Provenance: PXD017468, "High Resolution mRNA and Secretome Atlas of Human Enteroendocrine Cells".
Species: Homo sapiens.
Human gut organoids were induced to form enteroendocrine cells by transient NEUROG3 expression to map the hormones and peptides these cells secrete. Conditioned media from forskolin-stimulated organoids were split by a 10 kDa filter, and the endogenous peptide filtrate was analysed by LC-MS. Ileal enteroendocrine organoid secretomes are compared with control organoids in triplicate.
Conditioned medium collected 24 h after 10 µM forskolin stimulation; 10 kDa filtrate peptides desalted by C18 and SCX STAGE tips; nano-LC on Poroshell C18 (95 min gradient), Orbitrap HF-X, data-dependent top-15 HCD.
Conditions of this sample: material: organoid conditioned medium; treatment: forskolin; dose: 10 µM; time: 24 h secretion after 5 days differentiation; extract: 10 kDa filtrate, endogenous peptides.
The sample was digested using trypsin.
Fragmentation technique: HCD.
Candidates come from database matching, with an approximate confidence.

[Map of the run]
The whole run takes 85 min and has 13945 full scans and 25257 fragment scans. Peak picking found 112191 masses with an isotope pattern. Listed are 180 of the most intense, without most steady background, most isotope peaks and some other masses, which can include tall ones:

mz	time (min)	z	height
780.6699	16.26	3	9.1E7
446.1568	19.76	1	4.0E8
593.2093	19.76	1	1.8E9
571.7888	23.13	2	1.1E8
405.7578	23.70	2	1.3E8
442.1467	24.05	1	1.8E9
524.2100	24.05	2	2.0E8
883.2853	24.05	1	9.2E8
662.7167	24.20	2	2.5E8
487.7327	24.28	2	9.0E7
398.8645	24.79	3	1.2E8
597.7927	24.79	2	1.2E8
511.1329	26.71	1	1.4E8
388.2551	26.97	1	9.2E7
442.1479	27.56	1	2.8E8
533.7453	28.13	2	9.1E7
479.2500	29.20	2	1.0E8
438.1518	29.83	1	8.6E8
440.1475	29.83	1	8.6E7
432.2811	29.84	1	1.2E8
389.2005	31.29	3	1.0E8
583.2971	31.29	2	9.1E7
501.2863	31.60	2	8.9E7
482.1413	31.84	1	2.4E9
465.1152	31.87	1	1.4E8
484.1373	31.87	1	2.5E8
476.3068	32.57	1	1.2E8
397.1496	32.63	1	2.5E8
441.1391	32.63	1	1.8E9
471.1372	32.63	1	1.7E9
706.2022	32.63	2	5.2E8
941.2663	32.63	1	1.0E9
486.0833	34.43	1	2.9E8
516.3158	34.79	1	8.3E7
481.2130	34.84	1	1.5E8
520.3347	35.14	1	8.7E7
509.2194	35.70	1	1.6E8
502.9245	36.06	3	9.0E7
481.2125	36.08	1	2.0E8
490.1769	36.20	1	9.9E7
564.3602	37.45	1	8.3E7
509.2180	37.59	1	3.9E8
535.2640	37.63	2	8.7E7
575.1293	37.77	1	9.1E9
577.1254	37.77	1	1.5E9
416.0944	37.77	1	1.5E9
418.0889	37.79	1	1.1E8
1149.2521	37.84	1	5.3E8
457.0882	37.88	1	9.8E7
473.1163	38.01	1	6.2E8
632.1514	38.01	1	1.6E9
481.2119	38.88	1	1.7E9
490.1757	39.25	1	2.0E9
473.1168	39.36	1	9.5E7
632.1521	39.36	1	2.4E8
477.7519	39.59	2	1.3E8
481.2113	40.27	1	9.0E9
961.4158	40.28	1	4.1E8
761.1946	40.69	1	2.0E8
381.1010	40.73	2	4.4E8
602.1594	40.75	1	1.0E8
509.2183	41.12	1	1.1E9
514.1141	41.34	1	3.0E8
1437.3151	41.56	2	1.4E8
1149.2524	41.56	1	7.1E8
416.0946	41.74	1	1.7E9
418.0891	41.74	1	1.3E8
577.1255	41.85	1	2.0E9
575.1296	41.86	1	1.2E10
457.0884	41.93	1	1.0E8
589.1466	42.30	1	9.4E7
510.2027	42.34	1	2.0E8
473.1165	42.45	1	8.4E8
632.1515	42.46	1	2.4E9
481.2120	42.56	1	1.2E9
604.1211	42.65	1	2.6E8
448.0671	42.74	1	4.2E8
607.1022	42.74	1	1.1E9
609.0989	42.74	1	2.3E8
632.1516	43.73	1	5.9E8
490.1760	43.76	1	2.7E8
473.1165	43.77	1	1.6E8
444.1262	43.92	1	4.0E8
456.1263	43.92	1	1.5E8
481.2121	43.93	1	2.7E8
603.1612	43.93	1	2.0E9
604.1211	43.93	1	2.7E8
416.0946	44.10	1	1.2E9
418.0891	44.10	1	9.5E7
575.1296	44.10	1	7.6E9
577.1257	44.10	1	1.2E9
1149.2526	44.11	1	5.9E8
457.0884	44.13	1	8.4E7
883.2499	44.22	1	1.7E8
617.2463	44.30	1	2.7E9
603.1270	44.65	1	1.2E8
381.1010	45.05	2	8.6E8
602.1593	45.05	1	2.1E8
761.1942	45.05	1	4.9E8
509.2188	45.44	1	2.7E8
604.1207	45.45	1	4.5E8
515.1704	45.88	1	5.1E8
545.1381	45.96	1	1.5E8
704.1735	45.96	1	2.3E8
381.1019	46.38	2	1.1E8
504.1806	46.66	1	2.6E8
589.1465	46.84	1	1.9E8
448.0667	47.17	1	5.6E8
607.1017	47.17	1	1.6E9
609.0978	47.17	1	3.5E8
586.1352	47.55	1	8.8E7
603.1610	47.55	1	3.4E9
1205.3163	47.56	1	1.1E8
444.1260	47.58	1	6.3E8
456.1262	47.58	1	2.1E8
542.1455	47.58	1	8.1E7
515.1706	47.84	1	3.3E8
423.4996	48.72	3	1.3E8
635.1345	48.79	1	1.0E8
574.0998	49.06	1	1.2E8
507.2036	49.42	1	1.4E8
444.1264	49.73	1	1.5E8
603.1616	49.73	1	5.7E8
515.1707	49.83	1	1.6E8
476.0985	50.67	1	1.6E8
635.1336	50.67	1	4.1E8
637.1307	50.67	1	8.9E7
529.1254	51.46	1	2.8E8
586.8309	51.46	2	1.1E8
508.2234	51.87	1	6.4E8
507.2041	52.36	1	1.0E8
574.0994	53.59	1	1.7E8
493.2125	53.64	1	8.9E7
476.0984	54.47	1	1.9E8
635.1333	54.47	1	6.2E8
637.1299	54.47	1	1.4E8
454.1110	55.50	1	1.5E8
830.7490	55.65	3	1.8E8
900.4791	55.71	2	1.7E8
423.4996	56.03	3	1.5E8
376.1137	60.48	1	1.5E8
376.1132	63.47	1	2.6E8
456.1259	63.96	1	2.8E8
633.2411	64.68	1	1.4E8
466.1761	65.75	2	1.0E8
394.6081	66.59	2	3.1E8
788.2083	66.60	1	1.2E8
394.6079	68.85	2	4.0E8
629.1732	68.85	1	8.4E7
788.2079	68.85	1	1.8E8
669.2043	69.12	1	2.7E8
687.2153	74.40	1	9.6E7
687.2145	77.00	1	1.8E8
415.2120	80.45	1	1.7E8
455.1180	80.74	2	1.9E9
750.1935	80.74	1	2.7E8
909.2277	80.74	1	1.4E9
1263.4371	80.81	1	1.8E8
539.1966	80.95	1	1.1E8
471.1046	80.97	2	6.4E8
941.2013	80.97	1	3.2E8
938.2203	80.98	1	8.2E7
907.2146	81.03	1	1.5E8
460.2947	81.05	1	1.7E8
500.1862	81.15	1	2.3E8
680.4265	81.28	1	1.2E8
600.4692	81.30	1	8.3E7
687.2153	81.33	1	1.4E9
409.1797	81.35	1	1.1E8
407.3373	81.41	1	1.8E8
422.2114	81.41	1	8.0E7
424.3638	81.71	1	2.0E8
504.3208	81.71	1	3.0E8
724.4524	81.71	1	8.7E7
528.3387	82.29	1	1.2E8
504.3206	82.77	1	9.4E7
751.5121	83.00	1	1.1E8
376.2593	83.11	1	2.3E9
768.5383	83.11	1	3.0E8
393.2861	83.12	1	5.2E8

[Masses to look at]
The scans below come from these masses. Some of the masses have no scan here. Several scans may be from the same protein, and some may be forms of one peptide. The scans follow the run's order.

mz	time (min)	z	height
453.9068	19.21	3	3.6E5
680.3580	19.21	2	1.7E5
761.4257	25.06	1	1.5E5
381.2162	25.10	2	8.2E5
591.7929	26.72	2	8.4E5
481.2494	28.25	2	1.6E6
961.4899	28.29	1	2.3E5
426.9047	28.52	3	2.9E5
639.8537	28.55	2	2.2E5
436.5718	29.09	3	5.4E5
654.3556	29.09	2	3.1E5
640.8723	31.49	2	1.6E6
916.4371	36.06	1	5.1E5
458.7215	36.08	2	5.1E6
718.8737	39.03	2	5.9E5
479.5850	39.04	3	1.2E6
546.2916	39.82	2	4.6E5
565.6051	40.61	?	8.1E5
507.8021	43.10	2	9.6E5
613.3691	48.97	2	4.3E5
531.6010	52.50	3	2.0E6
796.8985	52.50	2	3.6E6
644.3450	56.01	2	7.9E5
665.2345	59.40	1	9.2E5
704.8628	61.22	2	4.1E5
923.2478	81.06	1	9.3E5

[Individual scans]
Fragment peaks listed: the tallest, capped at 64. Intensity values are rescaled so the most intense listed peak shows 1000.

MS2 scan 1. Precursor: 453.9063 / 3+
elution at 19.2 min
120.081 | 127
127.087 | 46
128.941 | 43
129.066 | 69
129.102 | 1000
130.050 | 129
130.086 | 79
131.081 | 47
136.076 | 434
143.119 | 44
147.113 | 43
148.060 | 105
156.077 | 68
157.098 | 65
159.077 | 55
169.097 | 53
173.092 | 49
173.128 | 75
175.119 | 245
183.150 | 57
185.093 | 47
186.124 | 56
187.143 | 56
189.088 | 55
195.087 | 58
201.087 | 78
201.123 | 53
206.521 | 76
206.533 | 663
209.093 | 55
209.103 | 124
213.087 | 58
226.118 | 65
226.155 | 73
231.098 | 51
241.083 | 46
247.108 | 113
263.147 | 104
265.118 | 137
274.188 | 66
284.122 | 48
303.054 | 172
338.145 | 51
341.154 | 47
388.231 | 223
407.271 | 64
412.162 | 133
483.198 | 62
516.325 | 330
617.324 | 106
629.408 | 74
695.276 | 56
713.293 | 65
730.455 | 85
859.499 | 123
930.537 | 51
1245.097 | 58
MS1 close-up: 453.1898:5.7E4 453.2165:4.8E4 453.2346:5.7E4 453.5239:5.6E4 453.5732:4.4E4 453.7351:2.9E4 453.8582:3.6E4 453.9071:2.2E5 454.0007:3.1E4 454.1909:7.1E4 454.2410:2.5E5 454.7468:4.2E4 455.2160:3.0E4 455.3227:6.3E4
First choice: EYHAETIKNVR [secure, 99%]
Protein: Pyruvate kinase PKM (PKM, P14618)
Peak labels:
120.081 | 127 "none"
127.087 | 46 "none"
128.941 | 43 "none"
129.066 | 69 "none"
129.102 | 1000 "none"
130.050 | 129 "none"
130.086 | 79 "none"
131.081 | 47 "none"
136.076 | 434 "immonium Y"
143.119 | 44 "none"
147.113 | 43 "none"
148.060 | 105 "none"
156.077 | 68 "none"
157.098 | 65 "none"
159.077 | 55 "none"
169.097 | 53 "none"
173.092 | 49 "none"
173.128 | 75 "none"
175.119 | 245 "y1"
183.150 | 57 "none"
185.093 | 47 "none"
186.124 | 56 "none"
187.143 | 56 "none"
189.088 | 55 "none"
195.087 | 58 "none"
201.087 | 78 "none"
201.123 | 53 "none"
206.521 | 76 "none"
206.533 | 663 "none"
209.093 | 55 "none"
209.103 | 124 "none"
213.087 | 58 "none"
226.118 | 65 "none"
226.155 | 73 "none"
231.098 | 51 "none"
241.083 | 46 "none"
247.108 | 113 "none"
263.147 | 104 "none"
265.118 | 137 "a2"
274.188 | 66 "y2"
284.122 | 48 "none"
303.054 | 172 "none"
338.145 | 51 "int HAE"
341.154 | 47 "none"
388.231 | 223 "y3"
407.271 | 64 "none"
412.162 | 133 "b3-H2O"
483.198 | 62 "b4-H2O"
516.325 | 330 "y4"
617.324 | 106 "none"
629.408 | 74 "y5"
695.276 | 56 "none"
713.293 | 65 "b6-H2O"
730.455 | 85 "y6"
859.499 | 123 "y7"
930.537 | 51 "y8"
1245.097 | 58 "none"

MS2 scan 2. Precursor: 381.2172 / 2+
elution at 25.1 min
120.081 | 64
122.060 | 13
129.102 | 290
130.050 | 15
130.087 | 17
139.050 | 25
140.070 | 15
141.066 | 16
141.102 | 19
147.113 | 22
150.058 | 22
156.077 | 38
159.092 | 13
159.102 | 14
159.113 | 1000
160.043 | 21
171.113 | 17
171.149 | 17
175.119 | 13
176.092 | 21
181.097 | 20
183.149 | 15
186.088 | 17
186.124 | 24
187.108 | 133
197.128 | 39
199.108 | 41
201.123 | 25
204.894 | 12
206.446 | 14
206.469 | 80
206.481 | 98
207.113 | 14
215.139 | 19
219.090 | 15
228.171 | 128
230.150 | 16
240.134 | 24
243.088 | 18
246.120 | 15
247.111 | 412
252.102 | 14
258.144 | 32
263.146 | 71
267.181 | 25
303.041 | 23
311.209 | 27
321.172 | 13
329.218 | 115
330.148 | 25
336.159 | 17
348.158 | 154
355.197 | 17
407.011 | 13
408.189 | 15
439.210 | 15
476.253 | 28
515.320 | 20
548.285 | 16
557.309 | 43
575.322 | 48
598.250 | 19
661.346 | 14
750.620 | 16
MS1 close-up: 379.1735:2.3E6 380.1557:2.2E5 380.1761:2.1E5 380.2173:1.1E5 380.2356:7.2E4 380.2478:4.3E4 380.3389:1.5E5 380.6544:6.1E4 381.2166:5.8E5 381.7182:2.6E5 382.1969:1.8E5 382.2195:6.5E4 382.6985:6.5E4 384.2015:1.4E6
First choice: SVVKTPM [secure, 98%]
Protein: Laminin subunit beta-1 (LAMB1, P07942)
Peak labels:
120.081 | 64 "none"
122.060 | 13 "none"
129.102 | 290 "none"
130.050 | 15 "none"
130.087 | 17 "none"
139.050 | 25 "none"
140.070 | 15 "none"
141.066 | 16 "none"
141.102 | 19 "none"
147.113 | 22 "none"
150.058 | 22 "y1"
156.077 | 38 "none"
159.092 | 13 "none"
159.102 | 14 "none"
159.113 | 1000 "a2"
160.043 | 21 "none"
171.113 | 17 "int TP-CO"
171.149 | 17 "none"
175.119 | 13 "none"
176.092 | 21 "none"
181.097 | 20 "int TP-H2O"
183.149 | 15 "none"
186.088 | 17 "none"
186.124 | 24 "none"
187.108 | 133 "b2"
197.128 | 39 "none"
199.108 | 41 "int TP"
201.123 | 25 "none"
204.894 | 12 "none"
206.446 | 14 "none"
206.469 | 80 "none"
206.481 | 98 "none"
207.113 | 14 "none"
215.139 | 19 "none"
219.090 | 15 "none"
228.171 | 128 "int VK"
230.150 | 16 "int KT"
240.134 | 24 "none"
243.088 | 18 "none"
246.120 | 15 "none"
247.111 | 412 "y2"
252.102 | 14 "none"
258.144 | 32 "none"
263.146 | 71 "none"
267.181 | 25 "none"
303.041 | 23 "none"
311.209 | 27 "int VKT-H2O"
321.172 | 13 "none"
329.218 | 115 "int VKT"
330.148 | 25 "y3-H2O"
336.159 | 17 "none"
348.158 | 154 "y3"
355.197 | 17 "none"
407.011 | 13 "none"
408.189 | 15 "none"
439.210 | 15 "none"
476.253 | 28 "y4"
515.320 | 20 "b5"
548.285 | 16 "none"
557.309 | 43 "y5-H2O"
575.322 | 48 "y5"
598.250 | 19 "none"
661.346 | 14 "none"
750.620 | 16 "none"

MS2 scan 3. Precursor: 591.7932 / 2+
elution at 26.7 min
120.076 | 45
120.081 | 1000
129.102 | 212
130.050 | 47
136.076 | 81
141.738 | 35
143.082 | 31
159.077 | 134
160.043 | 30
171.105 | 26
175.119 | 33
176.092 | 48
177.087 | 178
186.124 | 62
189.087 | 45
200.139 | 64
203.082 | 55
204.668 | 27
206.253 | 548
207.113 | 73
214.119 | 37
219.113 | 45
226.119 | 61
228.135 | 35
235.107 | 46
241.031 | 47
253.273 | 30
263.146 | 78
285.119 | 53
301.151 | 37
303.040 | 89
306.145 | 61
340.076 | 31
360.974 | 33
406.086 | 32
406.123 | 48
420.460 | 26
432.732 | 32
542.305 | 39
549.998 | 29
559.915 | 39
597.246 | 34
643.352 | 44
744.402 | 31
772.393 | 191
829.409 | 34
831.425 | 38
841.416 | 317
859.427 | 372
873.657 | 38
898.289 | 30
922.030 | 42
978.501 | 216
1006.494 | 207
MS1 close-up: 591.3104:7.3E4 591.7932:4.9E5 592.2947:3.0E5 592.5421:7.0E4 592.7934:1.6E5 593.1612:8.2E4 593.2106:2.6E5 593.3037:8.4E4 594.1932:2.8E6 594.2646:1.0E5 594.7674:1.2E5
First choice: NVRTATESFAS [secure, 99%]
Protein: Pyruvate kinase PKM (PKM, P14618)
Peak labels:
120.076 | 45 "none"
120.081 | 1000 "immonium F"
129.102 | 212 "none"
130.050 | 47 "none"
136.076 | 81 "none"
141.738 | 35 "none"
143.082 | 31 "none"
159.077 | 134 "y2-H2O"
160.043 | 30 "none"
171.105 | 26 "none"
175.119 | 33 "none"
176.092 | 48 "none"
177.087 | 178 "y2"
186.124 | 62 "a2"
189.087 | 45 "none"
200.139 | 64 "none"
203.082 | 55 "none"
204.668 | 27 "none"
206.253 | 548 "none"
207.113 | 73 "int SF-CO"
214.119 | 37 "b2"
219.113 | 45 "int FA"
226.119 | 61 "none"
228.135 | 35 "none"
235.107 | 46 "int SF"
241.031 | 47 "none"
253.273 | 30 "none"
263.146 | 78 "none"
285.119 | 53 "none"
301.151 | 37 "none"
303.040 | 89 "none"
306.145 | 61 "y3-H2O"
340.076 | 31 "none"
360.974 | 33 "none"
406.086 | 32 "none"
406.123 | 48 "none"
420.460 | 26 "none"
432.732 | 32 "none"
542.305 | 39 "b5"
549.998 | 29 "none"
559.915 | 39 "none"
597.246 | 34 "none"
643.352 | 44 "b6"
744.402 | 31 "a7"
772.393 | 191 "b7"
829.409 | 34 "none"
831.425 | 38 "none"
841.416 | 317 "b8-H2O"
859.427 | 372 "b8"
873.657 | 38 "none"
898.289 | 30 "none"
922.030 | 42 "none"
978.501 | 216 "a9"
1006.494 | 207 "b9"

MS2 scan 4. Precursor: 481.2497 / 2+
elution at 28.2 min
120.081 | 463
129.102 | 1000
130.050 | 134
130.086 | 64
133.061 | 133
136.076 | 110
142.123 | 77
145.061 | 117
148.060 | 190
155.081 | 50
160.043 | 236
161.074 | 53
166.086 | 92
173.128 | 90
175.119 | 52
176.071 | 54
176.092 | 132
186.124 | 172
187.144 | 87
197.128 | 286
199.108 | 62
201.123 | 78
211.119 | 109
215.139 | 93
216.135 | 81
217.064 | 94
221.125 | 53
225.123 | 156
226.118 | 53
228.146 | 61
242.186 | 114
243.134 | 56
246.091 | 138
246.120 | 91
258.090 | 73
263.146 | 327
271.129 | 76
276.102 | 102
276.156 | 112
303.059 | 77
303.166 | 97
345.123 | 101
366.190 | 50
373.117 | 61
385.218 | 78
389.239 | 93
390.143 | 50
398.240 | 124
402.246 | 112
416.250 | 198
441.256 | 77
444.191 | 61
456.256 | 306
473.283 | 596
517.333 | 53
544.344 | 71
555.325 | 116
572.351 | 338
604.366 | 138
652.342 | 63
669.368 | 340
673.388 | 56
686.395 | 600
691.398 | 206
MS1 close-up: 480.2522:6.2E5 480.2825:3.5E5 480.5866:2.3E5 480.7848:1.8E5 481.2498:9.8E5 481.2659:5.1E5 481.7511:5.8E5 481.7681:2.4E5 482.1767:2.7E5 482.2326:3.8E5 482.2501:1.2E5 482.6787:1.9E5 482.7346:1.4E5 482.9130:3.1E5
First choice: SGMNVARLN [secure, 99%]
Protein: Pyruvate kinase PKM (PKM, P14618)
Peak labels:
120.081 | 463 "none"
129.102 | 1000 "none"
130.050 | 134 "none"
130.086 | 64 "none"
133.061 | 133 "y1"
136.076 | 110 "none"
142.123 | 77 "none"
145.061 | 117 "b2"
148.060 | 190 "none"
155.081 | 50 "none"
160.043 | 236 "none"
161.074 | 53 "none"
166.086 | 92 "none"
173.128 | 90 "none"
175.119 | 52 "none"
176.071 | 54 "none"
176.092 | 132 "none"
186.124 | 172 "none"
187.144 | 87 "none"
197.128 | 286 "none"
199.108 | 62 "none"
201.123 | 78 "none"
211.119 | 109 "none"
215.139 | 93 "none"
216.135 | 81 "none"
217.064 | 94 "none"
221.125 | 53 "none"
225.123 | 156 "none"
226.118 | 53 "none"
228.146 | 61 "none"
242.186 | 114 "none"
243.134 | 56 "none"
246.091 | 138 "none"
246.120 | 91 "none"
258.090 | 73 "b3-H2O"
263.146 | 327 "none"
271.129 | 76 "none"
276.102 | 102 "b3"
276.156 | 112 "none"
303.059 | 77 "none"
303.166 | 97 "none"
345.123 | 101 "none"
366.190 | 50 "none"
373.117 | 61 "b4-NH3"
385.218 | 78 "y3-NH3"
389.239 | 93 "none"
390.143 | 50 "b4"
398.240 | 124 "none"
402.246 | 112 "y3"
416.250 | 198 "none"
441.256 | 77 "int NVAR"
444.191 | 61 "none"
456.256 | 306 "y4-NH3"
473.283 | 596 "y4"
517.333 | 53 "none"
544.344 | 71 "none"
555.325 | 116 "y5-NH3"
572.351 | 338 "y5"
604.366 | 138 "none"
652.342 | 63 "none"
669.368 | 340 "y6-NH3"
673.388 | 56 "none"
686.395 | 600 "y6"
691.398 | 206 "none"

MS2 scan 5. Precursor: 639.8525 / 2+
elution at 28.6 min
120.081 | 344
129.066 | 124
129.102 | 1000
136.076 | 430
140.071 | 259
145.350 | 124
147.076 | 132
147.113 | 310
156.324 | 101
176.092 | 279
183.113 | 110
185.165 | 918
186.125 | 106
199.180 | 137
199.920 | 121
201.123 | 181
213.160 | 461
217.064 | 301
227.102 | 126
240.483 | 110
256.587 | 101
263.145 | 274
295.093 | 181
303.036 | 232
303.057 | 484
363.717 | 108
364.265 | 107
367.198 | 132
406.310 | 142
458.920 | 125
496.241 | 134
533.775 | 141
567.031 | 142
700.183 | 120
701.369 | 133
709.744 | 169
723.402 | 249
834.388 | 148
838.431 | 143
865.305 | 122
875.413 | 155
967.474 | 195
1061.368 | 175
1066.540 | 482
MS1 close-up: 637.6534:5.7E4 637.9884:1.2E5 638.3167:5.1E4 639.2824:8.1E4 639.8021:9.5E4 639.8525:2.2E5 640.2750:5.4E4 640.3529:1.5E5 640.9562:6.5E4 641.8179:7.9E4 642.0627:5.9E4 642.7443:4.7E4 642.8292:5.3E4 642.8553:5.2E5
First choice: LVVEDKVEGYK [secure, 99%]
Protein: Large ribosomal subunit protein uL4 (RPL4, P36578)
Peak labels:
120.081 | 344 "none"
129.066 | 124 "none"
129.102 | 1000 "y1-H2O"
136.076 | 430 "immonium Y"
140.071 | 259 "none"
145.350 | 124 "none"
147.076 | 132 "none"
147.113 | 310 "y1"
156.324 | 101 "none"
176.092 | 279 "none"
183.113 | 110 "none"
185.165 | 918 "a2"
186.125 | 106 "none"
199.180 | 137 "none"
199.920 | 121 "none"
201.123 | 181 "none"
213.160 | 461 "b2"
217.064 | 301 "none"
227.102 | 126 "none"
240.483 | 110 "none"
256.587 | 101 "none"
263.145 | 274 "none"
295.093 | 181 "none"
303.036 | 232 "none"
303.057 | 484 "none"
363.717 | 108 "none"
364.265 | 107 "none"
367.198 | 132 "y3"
406.310 | 142 "none"
458.920 | 125 "none"
496.241 | 134 "y4"
533.775 | 141 "y9²⁺"
567.031 | 142 "none"
700.183 | 120 "none"
701.369 | 133 "none"
709.744 | 169 "none"
723.402 | 249 "y6"
834.388 | 148 "none"
838.431 | 143 "y7"
865.305 | 122 "none"
875.413 | 155 "none"
967.474 | 195 "y8"
1061.368 | 175 "none"
1066.540 | 482 "y9"

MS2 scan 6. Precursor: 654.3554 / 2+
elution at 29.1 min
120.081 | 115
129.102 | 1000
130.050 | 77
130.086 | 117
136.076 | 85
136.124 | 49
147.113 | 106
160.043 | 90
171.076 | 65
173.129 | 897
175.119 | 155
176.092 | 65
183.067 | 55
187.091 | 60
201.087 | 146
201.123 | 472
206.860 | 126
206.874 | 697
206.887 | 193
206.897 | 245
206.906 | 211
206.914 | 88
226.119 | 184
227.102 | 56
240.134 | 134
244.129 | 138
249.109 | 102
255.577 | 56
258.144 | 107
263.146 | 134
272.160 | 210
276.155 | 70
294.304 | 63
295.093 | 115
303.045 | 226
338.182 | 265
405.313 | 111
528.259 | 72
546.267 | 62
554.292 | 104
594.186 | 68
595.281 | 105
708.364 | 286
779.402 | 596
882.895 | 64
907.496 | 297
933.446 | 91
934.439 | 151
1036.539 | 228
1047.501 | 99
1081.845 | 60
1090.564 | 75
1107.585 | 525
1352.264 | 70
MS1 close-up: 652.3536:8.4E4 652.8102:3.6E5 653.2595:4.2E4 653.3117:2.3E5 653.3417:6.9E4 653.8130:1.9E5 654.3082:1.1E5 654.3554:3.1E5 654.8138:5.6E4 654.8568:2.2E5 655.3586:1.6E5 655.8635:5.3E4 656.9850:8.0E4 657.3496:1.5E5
First choice: TVAEKALQEYR [secure, 99%]
Protein: Clusterin (CLU, P10909)
Peak labels:
120.081 | 115 "none"
129.102 | 1000 "none"
130.050 | 77 "none"
130.086 | 117 "none"
136.076 | 85 "immonium Y"
136.124 | 49 "none"
147.113 | 106 "none"
160.043 | 90 "none"
171.076 | 65 "none"
173.129 | 897 "a2"
175.119 | 155 "y1"
176.092 | 65 "none"
183.067 | 55 "none"
187.091 | 60 "none"
201.087 | 146 "int AE"
201.123 | 472 "b2"
206.860 | 126 "none"
206.874 | 697 "none"
206.887 | 193 "none"
206.897 | 245 "none"
206.906 | 211 "none"
206.914 | 88 "none"
226.119 | 184 "none"
227.102 | 56 "none"
240.134 | 134 "int EK-H2O"
244.129 | 138 "none"
249.109 | 102 "none"
255.577 | 56 "none"
258.144 | 107 "int EK"
263.146 | 134 "none"
272.160 | 210 "b3"
276.155 | 70 "none"
294.304 | 63 "none"
295.093 | 115 "none"
303.045 | 226 "none"
338.182 | 265 "y2"
405.313 | 111 "none"
528.259 | 72 "none"
546.267 | 62 "none"
554.292 | 104 "y9²⁺"
594.186 | 68 "none"
595.281 | 105 "y4"
708.364 | 286 "y5"
779.402 | 596 "y6"
882.895 | 64 "none"
907.496 | 297 "y7"
933.446 | 91 "none"
934.439 | 151 "none"
1036.539 | 228 "y8"
1047.501 | 99 "none"
1081.845 | 60 "none"
1090.564 | 75 "none"
1107.585 | 525 "y9"
1352.264 | 70 "none"

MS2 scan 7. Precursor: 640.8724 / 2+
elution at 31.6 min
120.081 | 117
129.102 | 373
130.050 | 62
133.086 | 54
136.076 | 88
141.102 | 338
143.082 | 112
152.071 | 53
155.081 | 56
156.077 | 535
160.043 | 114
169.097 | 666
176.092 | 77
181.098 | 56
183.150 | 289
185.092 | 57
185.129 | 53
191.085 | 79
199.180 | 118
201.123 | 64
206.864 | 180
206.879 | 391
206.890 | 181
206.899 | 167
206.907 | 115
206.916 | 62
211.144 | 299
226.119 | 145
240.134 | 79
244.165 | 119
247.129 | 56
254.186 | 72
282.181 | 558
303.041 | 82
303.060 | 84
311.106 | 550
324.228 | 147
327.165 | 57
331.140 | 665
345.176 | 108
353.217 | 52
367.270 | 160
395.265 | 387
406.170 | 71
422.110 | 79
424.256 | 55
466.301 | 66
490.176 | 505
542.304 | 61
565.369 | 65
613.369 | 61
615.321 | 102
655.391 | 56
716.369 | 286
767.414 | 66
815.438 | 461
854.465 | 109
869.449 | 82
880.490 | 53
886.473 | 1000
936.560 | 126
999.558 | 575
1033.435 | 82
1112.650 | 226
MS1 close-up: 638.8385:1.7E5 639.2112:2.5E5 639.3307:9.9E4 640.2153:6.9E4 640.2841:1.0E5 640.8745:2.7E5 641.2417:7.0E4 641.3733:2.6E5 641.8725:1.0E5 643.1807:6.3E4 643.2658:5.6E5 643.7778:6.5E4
First choice: APIIAVTRNPQT [secure, 99%]
Protein: Pyruvate kinase PKM (PKM, P14618)
Peak labels:
120.081 | 117 "none"
129.102 | 373 "none"
130.050 | 62 "none"
133.086 | 54 "none"
136.076 | 88 "none"
141.102 | 338 "a2"
143.082 | 112 "none"
152.071 | 53 "none"
155.081 | 56 "none"
156.077 | 535 "none"
160.043 | 114 "none"
169.097 | 666 "b2"
176.092 | 77 "none"
181.098 | 56 "none"
183.150 | 289 "int PI-CO"
185.092 | 57 "none"
185.129 | 53 "int IA"
191.085 | 79 "none"
199.180 | 118 "none"
201.123 | 64 "int VT"
206.864 | 180 "none"
206.879 | 391 "none"
206.890 | 181 "none"
206.899 | 167 "none"
206.907 | 115 "none"
206.916 | 62 "none"
211.144 | 299 "int PI"
226.119 | 145 "int PQ"
240.134 | 79 "none"
244.165 | 119 "none"
247.129 | 56 "none"
254.186 | 72 "a3"
282.181 | 558 "b3"
303.041 | 82 "none"
303.060 | 84 "none"
311.106 | 550 "none"
324.228 | 147 "int PII"
327.165 | 57 "y3-H2O"
331.140 | 665 "none"
345.176 | 108 "y3"
353.217 | 52 "none"
367.270 | 160 "a4"
395.265 | 387 "b4"
406.170 | 71 "none"
422.110 | 79 "none"
424.256 | 55 "none"
466.301 | 66 "b5"
490.176 | 505 "none"
542.304 | 61 "none"
565.369 | 65 "b6"
613.369 | 61 "none"
615.321 | 102 "y5"
655.391 | 56 "none"
716.369 | 286 "y6"
767.414 | 66 "none"
815.438 | 461 "y7"
854.465 | 109 "none"
869.449 | 82 "y8-NH3"
880.490 | 53 "none"
886.473 | 1000 "y8"
936.560 | 126 "b9"
999.558 | 575 "y9"
1033.435 | 82 "none"
1112.650 | 226 "y10"

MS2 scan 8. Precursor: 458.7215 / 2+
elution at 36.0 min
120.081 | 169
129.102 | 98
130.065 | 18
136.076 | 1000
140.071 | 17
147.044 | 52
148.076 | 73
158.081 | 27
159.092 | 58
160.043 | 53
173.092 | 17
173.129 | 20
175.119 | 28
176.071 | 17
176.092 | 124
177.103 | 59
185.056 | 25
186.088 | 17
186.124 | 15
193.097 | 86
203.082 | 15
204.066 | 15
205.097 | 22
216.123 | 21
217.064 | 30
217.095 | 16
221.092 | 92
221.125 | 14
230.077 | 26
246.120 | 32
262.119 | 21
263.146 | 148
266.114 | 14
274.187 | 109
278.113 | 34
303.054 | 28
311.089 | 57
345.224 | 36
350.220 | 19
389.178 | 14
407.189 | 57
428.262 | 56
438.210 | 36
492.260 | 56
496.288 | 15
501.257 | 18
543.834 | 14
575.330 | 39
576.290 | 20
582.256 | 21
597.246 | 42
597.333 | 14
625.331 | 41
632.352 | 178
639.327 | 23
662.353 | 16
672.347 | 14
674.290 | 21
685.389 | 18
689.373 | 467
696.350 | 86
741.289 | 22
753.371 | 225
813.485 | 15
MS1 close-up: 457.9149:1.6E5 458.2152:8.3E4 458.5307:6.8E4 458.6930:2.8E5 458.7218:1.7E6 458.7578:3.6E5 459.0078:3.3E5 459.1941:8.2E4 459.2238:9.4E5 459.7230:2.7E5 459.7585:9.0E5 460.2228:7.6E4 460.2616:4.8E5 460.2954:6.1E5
First choice: YGGFM(ox)RGL [secure, 99%]
Protein: Proenkephalin-A (PENK, P01210)
Peak labels:
120.081 | 169 "immonium F"
129.102 | 98 "none"
130.065 | 18 "none"
136.076 | 1000 "immonium Y"
140.071 | 17 "none"
147.044 | 52 "none"
148.076 | 73 "none"
158.081 | 27 "none"
159.092 | 58 "none"
160.043 | 53 "none"
173.092 | 17 "none"
173.129 | 20 "none"
175.119 | 28 "none"
176.071 | 17 "none"
176.092 | 124 "none"
177.103 | 59 "int GF-CO"
185.056 | 25 "none"
186.088 | 17 "none"
186.124 | 15 "none"
193.097 | 86 "a2"
203.082 | 15 "b2-H2O"
204.066 | 15 "none"
205.097 | 22 "int GF"
216.123 | 21 "none"
217.064 | 30 "none"
217.095 | 16 "none"
221.092 | 92 "b2"
221.125 | 14 "none"
230.077 | 26 "none"
246.120 | 32 "none"
262.119 | 21 "int GGF"
263.146 | 148 "none"
266.114 | 14 "none"
274.187 | 109 "none"
278.113 | 34 "b3"
303.054 | 28 "none"
311.089 | 57 "none"
345.224 | 36 "y3"
350.220 | 19 "none"
389.178 | 14 "none"
407.189 | 57 "none"
428.262 | 56 "y4-CH4SO"
438.210 | 36 "none"
492.260 | 56 "y4"
496.288 | 15 "none"
501.257 | 18 "none"
543.834 | 14 "none"
575.330 | 39 "y5-CH4SO"
576.290 | 20 "none"
582.256 | 21 "none"
597.246 | 42 "none"
597.333 | 14 "none"
625.331 | 41 "none"
632.352 | 178 "y6-CH4SO"
639.327 | 23 "y5"
662.353 | 16 "none"
672.347 | 14 "none"
674.290 | 21 "none"
685.389 | 18 "none"
689.373 | 467 "y7-CH4SO"
696.350 | 86 "y6"
741.289 | 22 "none"
753.371 | 225 "y7"
813.485 | 15 "none"

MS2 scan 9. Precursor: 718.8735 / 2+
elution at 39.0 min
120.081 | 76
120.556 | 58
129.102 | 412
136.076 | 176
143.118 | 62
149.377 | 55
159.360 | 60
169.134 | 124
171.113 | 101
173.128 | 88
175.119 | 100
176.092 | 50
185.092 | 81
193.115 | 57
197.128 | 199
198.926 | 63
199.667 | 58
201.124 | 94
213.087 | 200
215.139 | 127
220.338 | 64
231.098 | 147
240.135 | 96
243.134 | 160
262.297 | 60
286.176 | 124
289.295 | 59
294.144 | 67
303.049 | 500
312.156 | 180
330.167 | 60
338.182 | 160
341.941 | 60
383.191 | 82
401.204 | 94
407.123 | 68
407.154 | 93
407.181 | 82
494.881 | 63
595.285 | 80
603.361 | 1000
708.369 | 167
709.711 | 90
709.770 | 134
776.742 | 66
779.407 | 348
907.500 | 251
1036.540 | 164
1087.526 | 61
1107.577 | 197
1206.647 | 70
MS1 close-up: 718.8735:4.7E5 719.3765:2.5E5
Against scan 6, the neutral mass is about 129.04 Da heavier. Recurring here: scan 6's y1, y2, y4, y5, y6, y7, y8 and y9. Moved by the same mass: scan 6's b2 to 330.167 (b3 here), b3 to 401.204 (b4 here).
First choice: ETVAEKALQEYR [secure, 99%]
Protein: Clusterin (CLU, P10909)
Peak labels:
120.081 | 76 "none"
120.556 | 58 "none"
129.102 | 412 "none"
136.076 | 176 "immonium Y"
143.118 | 62 "none"
149.377 | 55 "none"
159.360 | 60 "none"
169.134 | 124 "none"
171.113 | 101 "none"
173.128 | 88 "none"
175.119 | 100 "y1"
176.092 | 50 "none"
185.092 | 81 "none"
193.115 | 57 "none"
197.128 | 199 "none"
198.926 | 63 "none"
199.667 | 58 "none"
201.124 | 94 "none"
213.087 | 200 "b2-H2O"
215.139 | 127 "none"
220.338 | 64 "none"
231.098 | 147 "b2"
240.135 | 96 "none"
243.134 | 160 "none"
262.297 | 60 "none"
286.176 | 124 "none"
289.295 | 59 "none"
294.144 | 67 "none"
303.049 | 500 "none"
312.156 | 180 "b3-H2O"
330.167 | 60 "b3"
338.182 | 160 "y2"
341.941 | 60 "none"
383.191 | 82 "b4-H2O"
401.204 | 94 "b4"
407.123 | 68 "none"
407.154 | 93 "none"
407.181 | 82 "none"
494.881 | 63 "none"
595.285 | 80 "y4"
603.361 | 1000 "none"
708.369 | 167 "y5"
709.711 | 90 "none"
709.770 | 134 "none"
776.742 | 66 "none"
779.407 | 348 "y6"
907.500 | 251 "y7"
1036.540 | 164 "y8"
1087.526 | 61 "none"
1107.577 | 197 "y9"
1206.647 | 70 "y10"

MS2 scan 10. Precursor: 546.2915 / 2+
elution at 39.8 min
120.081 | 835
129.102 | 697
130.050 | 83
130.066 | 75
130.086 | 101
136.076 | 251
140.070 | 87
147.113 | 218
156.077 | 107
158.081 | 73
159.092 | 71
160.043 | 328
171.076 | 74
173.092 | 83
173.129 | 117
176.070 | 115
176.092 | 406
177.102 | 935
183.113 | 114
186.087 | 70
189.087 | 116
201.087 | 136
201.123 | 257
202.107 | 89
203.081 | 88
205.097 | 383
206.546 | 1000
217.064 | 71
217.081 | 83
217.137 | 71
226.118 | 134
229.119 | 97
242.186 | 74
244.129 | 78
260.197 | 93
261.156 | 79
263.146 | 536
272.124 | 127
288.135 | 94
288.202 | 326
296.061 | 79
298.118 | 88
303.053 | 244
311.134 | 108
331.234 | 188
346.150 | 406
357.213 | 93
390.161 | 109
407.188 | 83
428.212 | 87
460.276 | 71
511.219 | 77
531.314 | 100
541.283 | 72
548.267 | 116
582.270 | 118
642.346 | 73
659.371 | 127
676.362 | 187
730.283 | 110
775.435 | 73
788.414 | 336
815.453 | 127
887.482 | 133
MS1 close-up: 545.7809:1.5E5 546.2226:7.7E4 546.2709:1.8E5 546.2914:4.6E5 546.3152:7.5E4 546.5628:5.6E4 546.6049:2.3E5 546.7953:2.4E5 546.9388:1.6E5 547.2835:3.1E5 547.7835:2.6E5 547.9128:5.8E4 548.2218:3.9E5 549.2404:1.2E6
First choice: GFVEQAEALK [secure, 99%]
Protein: Peroxiredoxin-5, mitochondrial (PRDX5, P30044)
Peak labels:
120.081 | 835 "immonium F"
129.102 | 697 "y1-H2O"
130.050 | 83 "none"
130.066 | 75 "none"
130.086 | 101 "y1-NH3"
136.076 | 251 "none"
140.070 | 87 "none"
147.113 | 218 "y1"
156.077 | 107 "none"
158.081 | 73 "none"
159.092 | 71 "none"
160.043 | 328 "none"
171.076 | 74 "none"
173.092 | 83 "none"
173.129 | 117 "none"
176.070 | 115 "none"
176.092 | 406 "none"
177.102 | 935 "a2"
183.113 | 114 "none"
186.087 | 70 "none"
189.087 | 116 "none"
201.087 | 136 "none"
201.123 | 257 "none"
202.107 | 89 "none"
203.081 | 88 "none"
205.097 | 383 "b2"
206.546 | 1000 "none"
217.064 | 71 "none"
217.081 | 83 "none"
217.137 | 71 "none"
226.118 | 134 "none"
229.119 | 97 "none"
242.186 | 74 "y2-H2O"
244.129 | 78 "none"
260.197 | 93 "y2"
261.156 | 79 "none"
263.146 | 536 "none"
272.124 | 127 "int AEA"
288.135 | 94 "none"
288.202 | 326 "none"
296.061 | 79 "none"
298.118 | 88 "none"
303.053 | 244 "none"
311.134 | 108 "none"
331.234 | 188 "y3"
346.150 | 406 "none"
357.213 | 93 "none"
390.161 | 109 "none"
407.188 | 83 "none"
428.212 | 87 "int VEQA"
460.276 | 71 "y4"
511.219 | 77 "none"
531.314 | 100 "y5"
541.283 | 72 "none"
548.267 | 116 "none"
582.270 | 118 "none"
642.346 | 73 "y6-NH3"
659.371 | 127 "y6"
676.362 | 187 "none"
730.283 | 110 "none"
775.435 | 73 "none"
788.414 | 336 "y7"
815.453 | 127 "none"
887.482 | 133 "y8"

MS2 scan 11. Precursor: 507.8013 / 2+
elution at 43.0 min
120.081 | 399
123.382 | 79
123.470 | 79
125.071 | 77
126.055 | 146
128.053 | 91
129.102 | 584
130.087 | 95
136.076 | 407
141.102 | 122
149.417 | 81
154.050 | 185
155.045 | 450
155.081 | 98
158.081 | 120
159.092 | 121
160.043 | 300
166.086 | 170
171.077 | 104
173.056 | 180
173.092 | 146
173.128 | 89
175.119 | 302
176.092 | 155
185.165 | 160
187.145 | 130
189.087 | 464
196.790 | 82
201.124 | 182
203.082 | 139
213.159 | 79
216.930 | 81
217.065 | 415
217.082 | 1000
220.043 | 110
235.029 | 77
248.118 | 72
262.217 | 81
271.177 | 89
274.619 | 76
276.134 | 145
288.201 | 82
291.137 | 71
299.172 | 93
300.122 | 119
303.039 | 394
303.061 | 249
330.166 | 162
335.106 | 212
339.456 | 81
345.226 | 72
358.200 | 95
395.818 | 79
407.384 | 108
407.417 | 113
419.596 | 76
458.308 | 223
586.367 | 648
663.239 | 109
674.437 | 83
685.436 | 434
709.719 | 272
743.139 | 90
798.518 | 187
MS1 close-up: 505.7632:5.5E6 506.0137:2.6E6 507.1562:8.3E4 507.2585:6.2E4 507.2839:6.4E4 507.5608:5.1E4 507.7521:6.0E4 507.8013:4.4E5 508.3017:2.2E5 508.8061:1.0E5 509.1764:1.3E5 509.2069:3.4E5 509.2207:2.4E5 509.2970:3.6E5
First choice: SELVQAVLR [secure, 99%]
Protein: Left-right determination factor 1 (LEFTY1, O75610) (or a close relative)
Peak labels:
120.081 | 399 "none"
123.382 | 79 "none"
123.470 | 79 "none"
125.071 | 77 "none"
126.055 | 146 "none"
128.053 | 91 "none"
129.102 | 584 "none"
130.087 | 95 "none"
136.076 | 407 "none"
141.102 | 122 "none"
149.417 | 81 "none"
154.050 | 185 "none"
155.045 | 450 "none"
155.081 | 98 "none"
158.081 | 120 "none"
159.092 | 121 "none"
160.043 | 300 "none"
166.086 | 170 "none"
171.077 | 104 "none"
173.056 | 180 "none"
173.092 | 146 "none"
173.128 | 89 "none"
175.119 | 302 "y1"
176.092 | 155 "none"
185.165 | 160 "none"
187.145 | 130 "none"
189.087 | 464 "a2"
196.790 | 82 "none"
201.124 | 182 "none"
203.082 | 139 "none"
213.159 | 79 "none"
216.930 | 81 "none"
217.065 | 415 "none"
217.082 | 1000 "b2"
220.043 | 110 "none"
235.029 | 77 "none"
248.118 | 72 "none"
262.217 | 81 "none"
271.177 | 89 "y2-NH3"
274.619 | 76 "none"
276.134 | 145 "none"
288.201 | 82 "y2"
291.137 | 71 "none"
299.172 | 93 "int VQA"
300.122 | 119 "none"
303.039 | 394 "none"
303.061 | 249 "none"
330.166 | 162 "b3"
335.106 | 212 "none"
339.456 | 81 "none"
345.226 | 72 "none"
358.200 | 95 "none"
395.818 | 79 "none"
407.384 | 108 "none"
407.417 | 113 "none"
419.596 | 76 "none"
458.308 | 223 "y4"
586.367 | 648 "y5"
663.239 | 109 "none"
674.437 | 83 "none"
685.436 | 434 "y6"
709.719 | 272 "none"
743.139 | 90 "none"
798.518 | 187 "y7"

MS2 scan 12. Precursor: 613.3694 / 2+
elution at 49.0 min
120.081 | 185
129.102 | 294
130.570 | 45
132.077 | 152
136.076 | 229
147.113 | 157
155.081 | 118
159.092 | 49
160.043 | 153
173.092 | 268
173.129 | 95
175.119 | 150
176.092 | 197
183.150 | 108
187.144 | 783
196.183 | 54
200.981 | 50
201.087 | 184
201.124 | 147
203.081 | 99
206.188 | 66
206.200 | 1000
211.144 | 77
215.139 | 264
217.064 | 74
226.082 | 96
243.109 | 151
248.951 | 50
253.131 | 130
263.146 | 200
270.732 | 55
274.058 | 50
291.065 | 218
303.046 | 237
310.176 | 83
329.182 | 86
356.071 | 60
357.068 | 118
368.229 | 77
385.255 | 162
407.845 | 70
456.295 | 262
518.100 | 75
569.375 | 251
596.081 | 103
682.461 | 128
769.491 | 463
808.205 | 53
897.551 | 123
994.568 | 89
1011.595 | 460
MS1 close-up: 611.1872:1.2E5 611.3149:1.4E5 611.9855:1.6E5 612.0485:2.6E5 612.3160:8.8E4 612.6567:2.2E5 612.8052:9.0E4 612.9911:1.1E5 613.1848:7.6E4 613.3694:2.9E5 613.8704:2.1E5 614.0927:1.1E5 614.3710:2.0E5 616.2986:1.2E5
First choice: TINQSLLAPLR [secure, 99%]
Protein: Keratin, type II cytoskeletal 7 (KRT7, P08729) (or a close relative)
Peak labels:
120.081 | 185 "none"
129.102 | 294 "none"
130.570 | 45 "none"
132.077 | 152 "none"
136.076 | 229 "none"
147.113 | 157 "none"
155.081 | 118 "none"
159.092 | 49 "none"
160.043 | 153 "none"
173.092 | 268 "none"
173.129 | 95 "none"
175.119 | 150 "y1"
176.092 | 197 "none"
183.150 | 108 "none"
187.144 | 783 "a2"
196.183 | 54 "none"
200.981 | 50 "none"
201.087 | 184 "none"
201.124 | 147 "none"
203.081 | 99 "none"
206.188 | 66 "none"
206.200 | 1000 "none"
211.144 | 77 "none"
215.139 | 264 "b2"
217.064 | 74 "none"
226.082 | 96 "none"
243.109 | 151 "none"
248.951 | 50 "none"
253.131 | 130 "none"
263.146 | 200 "none"
270.732 | 55 "none"
274.058 | 50 "none"
291.065 | 218 "none"
303.046 | 237 "none"
310.176 | 83 "none"
329.182 | 86 "b3"
356.071 | 60 "none"
357.068 | 118 "none"
368.229 | 77 "y3-NH3"
385.255 | 162 "y3"
407.845 | 70 "none"
456.295 | 262 "y4"
518.100 | 75 "none"
569.375 | 251 "y5"
596.081 | 103 "none"
682.461 | 128 "y6"
769.491 | 463 "y7"
808.205 | 53 "none"
897.551 | 123 "y8"
994.568 | 89 "y9-NH3"
1011.595 | 460 "y9"

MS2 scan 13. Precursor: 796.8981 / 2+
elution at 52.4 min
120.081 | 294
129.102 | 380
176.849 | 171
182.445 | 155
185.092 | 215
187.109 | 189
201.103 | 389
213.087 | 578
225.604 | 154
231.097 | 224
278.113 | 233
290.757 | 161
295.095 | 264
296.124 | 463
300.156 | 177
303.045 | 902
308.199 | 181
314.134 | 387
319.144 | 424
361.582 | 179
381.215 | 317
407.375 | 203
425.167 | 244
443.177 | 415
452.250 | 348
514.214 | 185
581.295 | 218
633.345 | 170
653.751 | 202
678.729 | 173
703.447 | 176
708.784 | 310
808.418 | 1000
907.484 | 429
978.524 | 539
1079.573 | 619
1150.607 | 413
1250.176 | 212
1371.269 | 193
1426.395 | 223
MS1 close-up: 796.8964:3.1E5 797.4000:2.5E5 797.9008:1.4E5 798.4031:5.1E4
First choice: DPTEATAVGAVEASFK [secure, 99%]
Protein: Pyruvate kinase PKM (PKM, P14618)
Peak labels:
120.081 | 294 "immonium F"
129.102 | 380 "y1-H2O"
176.849 | 171 "none"
182.445 | 155 "none"
185.092 | 215 "a2"
187.109 | 189 "none"
201.103 | 389 "none"
213.087 | 578 "b2"
225.604 | 154 "none"
231.097 | 224 "int TE"
278.113 | 233 "none"
290.757 | 161 "none"
295.095 | 264 "none"
296.124 | 463 "b3-H2O"
300.156 | 177 "int AVE"
303.045 | 902 "none"
308.199 | 181 "none"
314.134 | 387 "b3"
319.144 | 424 "none"
361.582 | 179 "none"
381.215 | 317 "y3"
407.375 | 203 "none"
425.167 | 244 "b4-H2O"
443.177 | 415 "b4"
452.250 | 348 "y4"
514.214 | 185 "b5"
581.295 | 218 "y5"
633.345 | 170 "none"
653.751 | 202 "none"
678.729 | 173 "none"
703.447 | 176 "none"
708.784 | 310 "none"
808.418 | 1000 "y8"
907.484 | 429 "y9"
978.524 | 539 "y10"
1079.573 | 619 "y11"
1150.607 | 413 "y12"
1250.176 | 212 "none"
1371.269 | 193 "none"
1426.395 | 223 "none"

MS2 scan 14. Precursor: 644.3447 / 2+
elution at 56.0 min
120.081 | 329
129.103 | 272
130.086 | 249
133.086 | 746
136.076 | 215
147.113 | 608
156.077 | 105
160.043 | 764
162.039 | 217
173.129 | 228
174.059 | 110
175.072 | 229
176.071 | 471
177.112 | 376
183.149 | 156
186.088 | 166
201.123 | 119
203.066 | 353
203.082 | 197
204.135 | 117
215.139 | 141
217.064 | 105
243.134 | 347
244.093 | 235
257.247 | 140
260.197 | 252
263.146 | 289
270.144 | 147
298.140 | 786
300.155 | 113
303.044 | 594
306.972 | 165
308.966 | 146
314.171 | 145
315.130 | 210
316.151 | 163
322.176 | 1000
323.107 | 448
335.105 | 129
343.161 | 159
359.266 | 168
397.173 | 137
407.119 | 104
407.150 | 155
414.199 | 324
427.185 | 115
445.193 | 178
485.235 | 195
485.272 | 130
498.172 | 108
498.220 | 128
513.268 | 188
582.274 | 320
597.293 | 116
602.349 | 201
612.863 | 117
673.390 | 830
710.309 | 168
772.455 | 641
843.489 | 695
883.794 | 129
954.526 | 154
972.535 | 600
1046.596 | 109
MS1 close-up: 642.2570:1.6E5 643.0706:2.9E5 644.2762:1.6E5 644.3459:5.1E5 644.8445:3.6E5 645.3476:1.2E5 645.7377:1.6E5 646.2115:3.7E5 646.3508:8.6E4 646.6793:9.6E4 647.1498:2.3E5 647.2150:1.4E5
First choice: DSIEAVANEVLK [secure, 99%]
Protein: Laminin subunit beta-1 (LAMB1, P07942)
Peak labels:
120.081 | 329 "none"
129.103 | 272 "y1-H2O"
130.086 | 249 "y1-NH3"
133.086 | 746 "none"
136.076 | 215 "none"
147.113 | 608 "y1"
156.077 | 105 "none"
160.043 | 764 "none"
162.039 | 217 "none"
173.129 | 228 "none"
174.059 | 110 "none"
175.072 | 229 "a2"
176.071 | 471 "none"
177.112 | 376 "none"
183.149 | 156 "none"
186.088 | 166 "none"
201.123 | 119 "none"
203.066 | 353 "b2"
203.082 | 197 "none"
204.135 | 117 "none"
215.139 | 141 "none"
217.064 | 105 "none"
243.134 | 347 "none"
244.093 | 235 "none"
257.247 | 140 "none"
260.197 | 252 "y2"
263.146 | 289 "none"
270.144 | 147 "none"
298.140 | 786 "b3-H2O"
300.155 | 113 "int EAV"
303.044 | 594 "none"
306.972 | 165 "none"
308.966 | 146 "none"
314.171 | 145 "int IEA"
315.130 | 210 "int ANE"
316.151 | 163 "b3"
322.176 | 1000 "none"
323.107 | 448 "none"
335.105 | 129 "none"
343.161 | 159 "int NEV"
359.266 | 168 "y3"
397.173 | 137 "none"
407.119 | 104 "none"
407.150 | 155 "none"
414.199 | 324 "int VANE"
427.185 | 115 "b4-H2O"
445.193 | 178 "b4"
485.235 | 195 "none"
485.272 | 130 "none"
498.172 | 108 "none"
498.220 | 128 "b5-H2O"
513.268 | 188 "none"
582.274 | 320 "none"
597.293 | 116 "b6-H2O"
602.349 | 201 "y5"
612.863 | 117 "none"
673.390 | 830 "y6"
710.309 | 168 "none"
772.455 | 641 "y7"
843.489 | 695 "y8"
883.794 | 129 "none"
954.526 | 154 "y9-H2O"
972.535 | 600 "y9"
1046.596 | 109 "none"

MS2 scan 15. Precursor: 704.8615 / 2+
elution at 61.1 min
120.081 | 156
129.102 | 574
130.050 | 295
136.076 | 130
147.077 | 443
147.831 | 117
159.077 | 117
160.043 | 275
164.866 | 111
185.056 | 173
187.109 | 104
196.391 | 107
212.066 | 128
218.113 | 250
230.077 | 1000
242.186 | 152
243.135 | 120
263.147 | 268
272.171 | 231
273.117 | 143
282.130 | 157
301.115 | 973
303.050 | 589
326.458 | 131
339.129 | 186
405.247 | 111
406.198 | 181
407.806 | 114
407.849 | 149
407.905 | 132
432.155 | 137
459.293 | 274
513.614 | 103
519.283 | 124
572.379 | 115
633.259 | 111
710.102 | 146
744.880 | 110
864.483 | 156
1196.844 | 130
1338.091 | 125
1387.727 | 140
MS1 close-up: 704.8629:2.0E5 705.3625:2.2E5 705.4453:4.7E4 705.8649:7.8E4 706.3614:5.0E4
First choice: DNAMLEYLKIAQ [secure, 99%]
Protein: Ezrin (EZR, P15311)
Peak labels:
120.081 | 156 "none"
129.102 | 574 "none"
130.050 | 295 "y1-NH3"
136.076 | 130 "immonium Y"
147.077 | 443 "y1"
147.831 | 117 "none"
159.077 | 117 "none"
160.043 | 275 "none"
164.866 | 111 "none"
185.056 | 173 "none"
187.109 | 104 "none"
196.391 | 107 "none"
212.066 | 128 "b2-H2O"
218.113 | 250 "y2"
230.077 | 1000 "b2"
242.186 | 152 "int LK"
243.135 | 120 "int LE"
263.147 | 268 "none"
272.171 | 231 "none"
273.117 | 143 "a3"
282.130 | 157 "none"
301.115 | 973 "b3"
303.050 | 589 "none"
326.458 | 131 "none"
339.129 | 186 "none"
405.247 | 111 "int YLK"
406.198 | 181 "int LEY"
407.806 | 114 "none"
407.849 | 149 "none"
407.905 | 132 "none"
432.155 | 137 "b4"
459.293 | 274 "y4"
513.614 | 103 "none"
519.283 | 124 "int LEYL"
572.379 | 115 "y5"
633.259 | 111 "none"
710.102 | 146 "none"
744.880 | 110 "none"
864.483 | 156 "y7"
1196.844 | 130 "none"
1338.091 | 125 "none"
1387.727 | 140 "none"

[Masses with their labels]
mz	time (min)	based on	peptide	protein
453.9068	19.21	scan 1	EYHAETIKNVR	PKM
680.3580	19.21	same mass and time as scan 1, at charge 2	EYHAETIKNVR	PKM
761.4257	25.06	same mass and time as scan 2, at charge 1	SVVKTPM	LAMB1
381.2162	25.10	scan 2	SVVKTPM	LAMB1
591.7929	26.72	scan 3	NVRTATESFAS	PKM
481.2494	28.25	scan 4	SGMNVARLN	PKM
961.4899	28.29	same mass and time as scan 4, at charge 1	SGMNVARLN	PKM
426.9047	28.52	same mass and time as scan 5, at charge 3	LVVEDKVEGYK	RPL4
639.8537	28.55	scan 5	LVVEDKVEGYK	RPL4
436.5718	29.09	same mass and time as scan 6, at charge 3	TVAEKALQEYR	CLU
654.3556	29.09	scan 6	TVAEKALQEYR	CLU
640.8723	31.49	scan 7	APIIAVTRNPQT	PKM
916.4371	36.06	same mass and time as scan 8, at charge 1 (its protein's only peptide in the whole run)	YGGFM(ox)RGL	PENK (rests on one peptide)
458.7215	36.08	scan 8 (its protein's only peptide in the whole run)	YGGFM(ox)RGL	PENK (rests on one peptide)
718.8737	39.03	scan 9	ETVAEKALQEYR	CLU
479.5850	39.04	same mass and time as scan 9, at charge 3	ETVAEKALQEYR	CLU
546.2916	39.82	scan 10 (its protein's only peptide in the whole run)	GFVEQAEALK	PRDX5 (rests on one peptide)
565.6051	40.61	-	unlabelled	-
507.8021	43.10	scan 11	SELVQAVLR	LEFTY1 (or a close relative)
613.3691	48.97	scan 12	TINQSLLAPLR	KRT7 (or a close relative)
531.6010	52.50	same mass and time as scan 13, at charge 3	DPTEATAVGAVEASFK	PKM
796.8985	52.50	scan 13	DPTEATAVGAVEASFK	PKM
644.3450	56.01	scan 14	DSIEAVANEVLK	LAMB1
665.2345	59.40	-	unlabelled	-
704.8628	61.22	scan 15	DNAMLEYLKIAQ	EZR
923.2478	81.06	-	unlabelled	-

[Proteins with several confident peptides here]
- Scans 1, 3, 4, 7 and 13: 5 peptides of Pyruvate kinase PKM (PKM, P14618). These scans cover residues 67-75, 82-100, 407-422 and 448-459 of its 531 residues.
- Scans 2 and 14: 2 peptides of Laminin subunit beta-1 (LAMB1, P07942). These scans cover residues 745-751 and 1519-1530 of its 1786 residues.
- Scans 6 and 9: 2 peptides of Clusterin (CLU, P10909). These scans cover residues 432-443 of its 449 residues.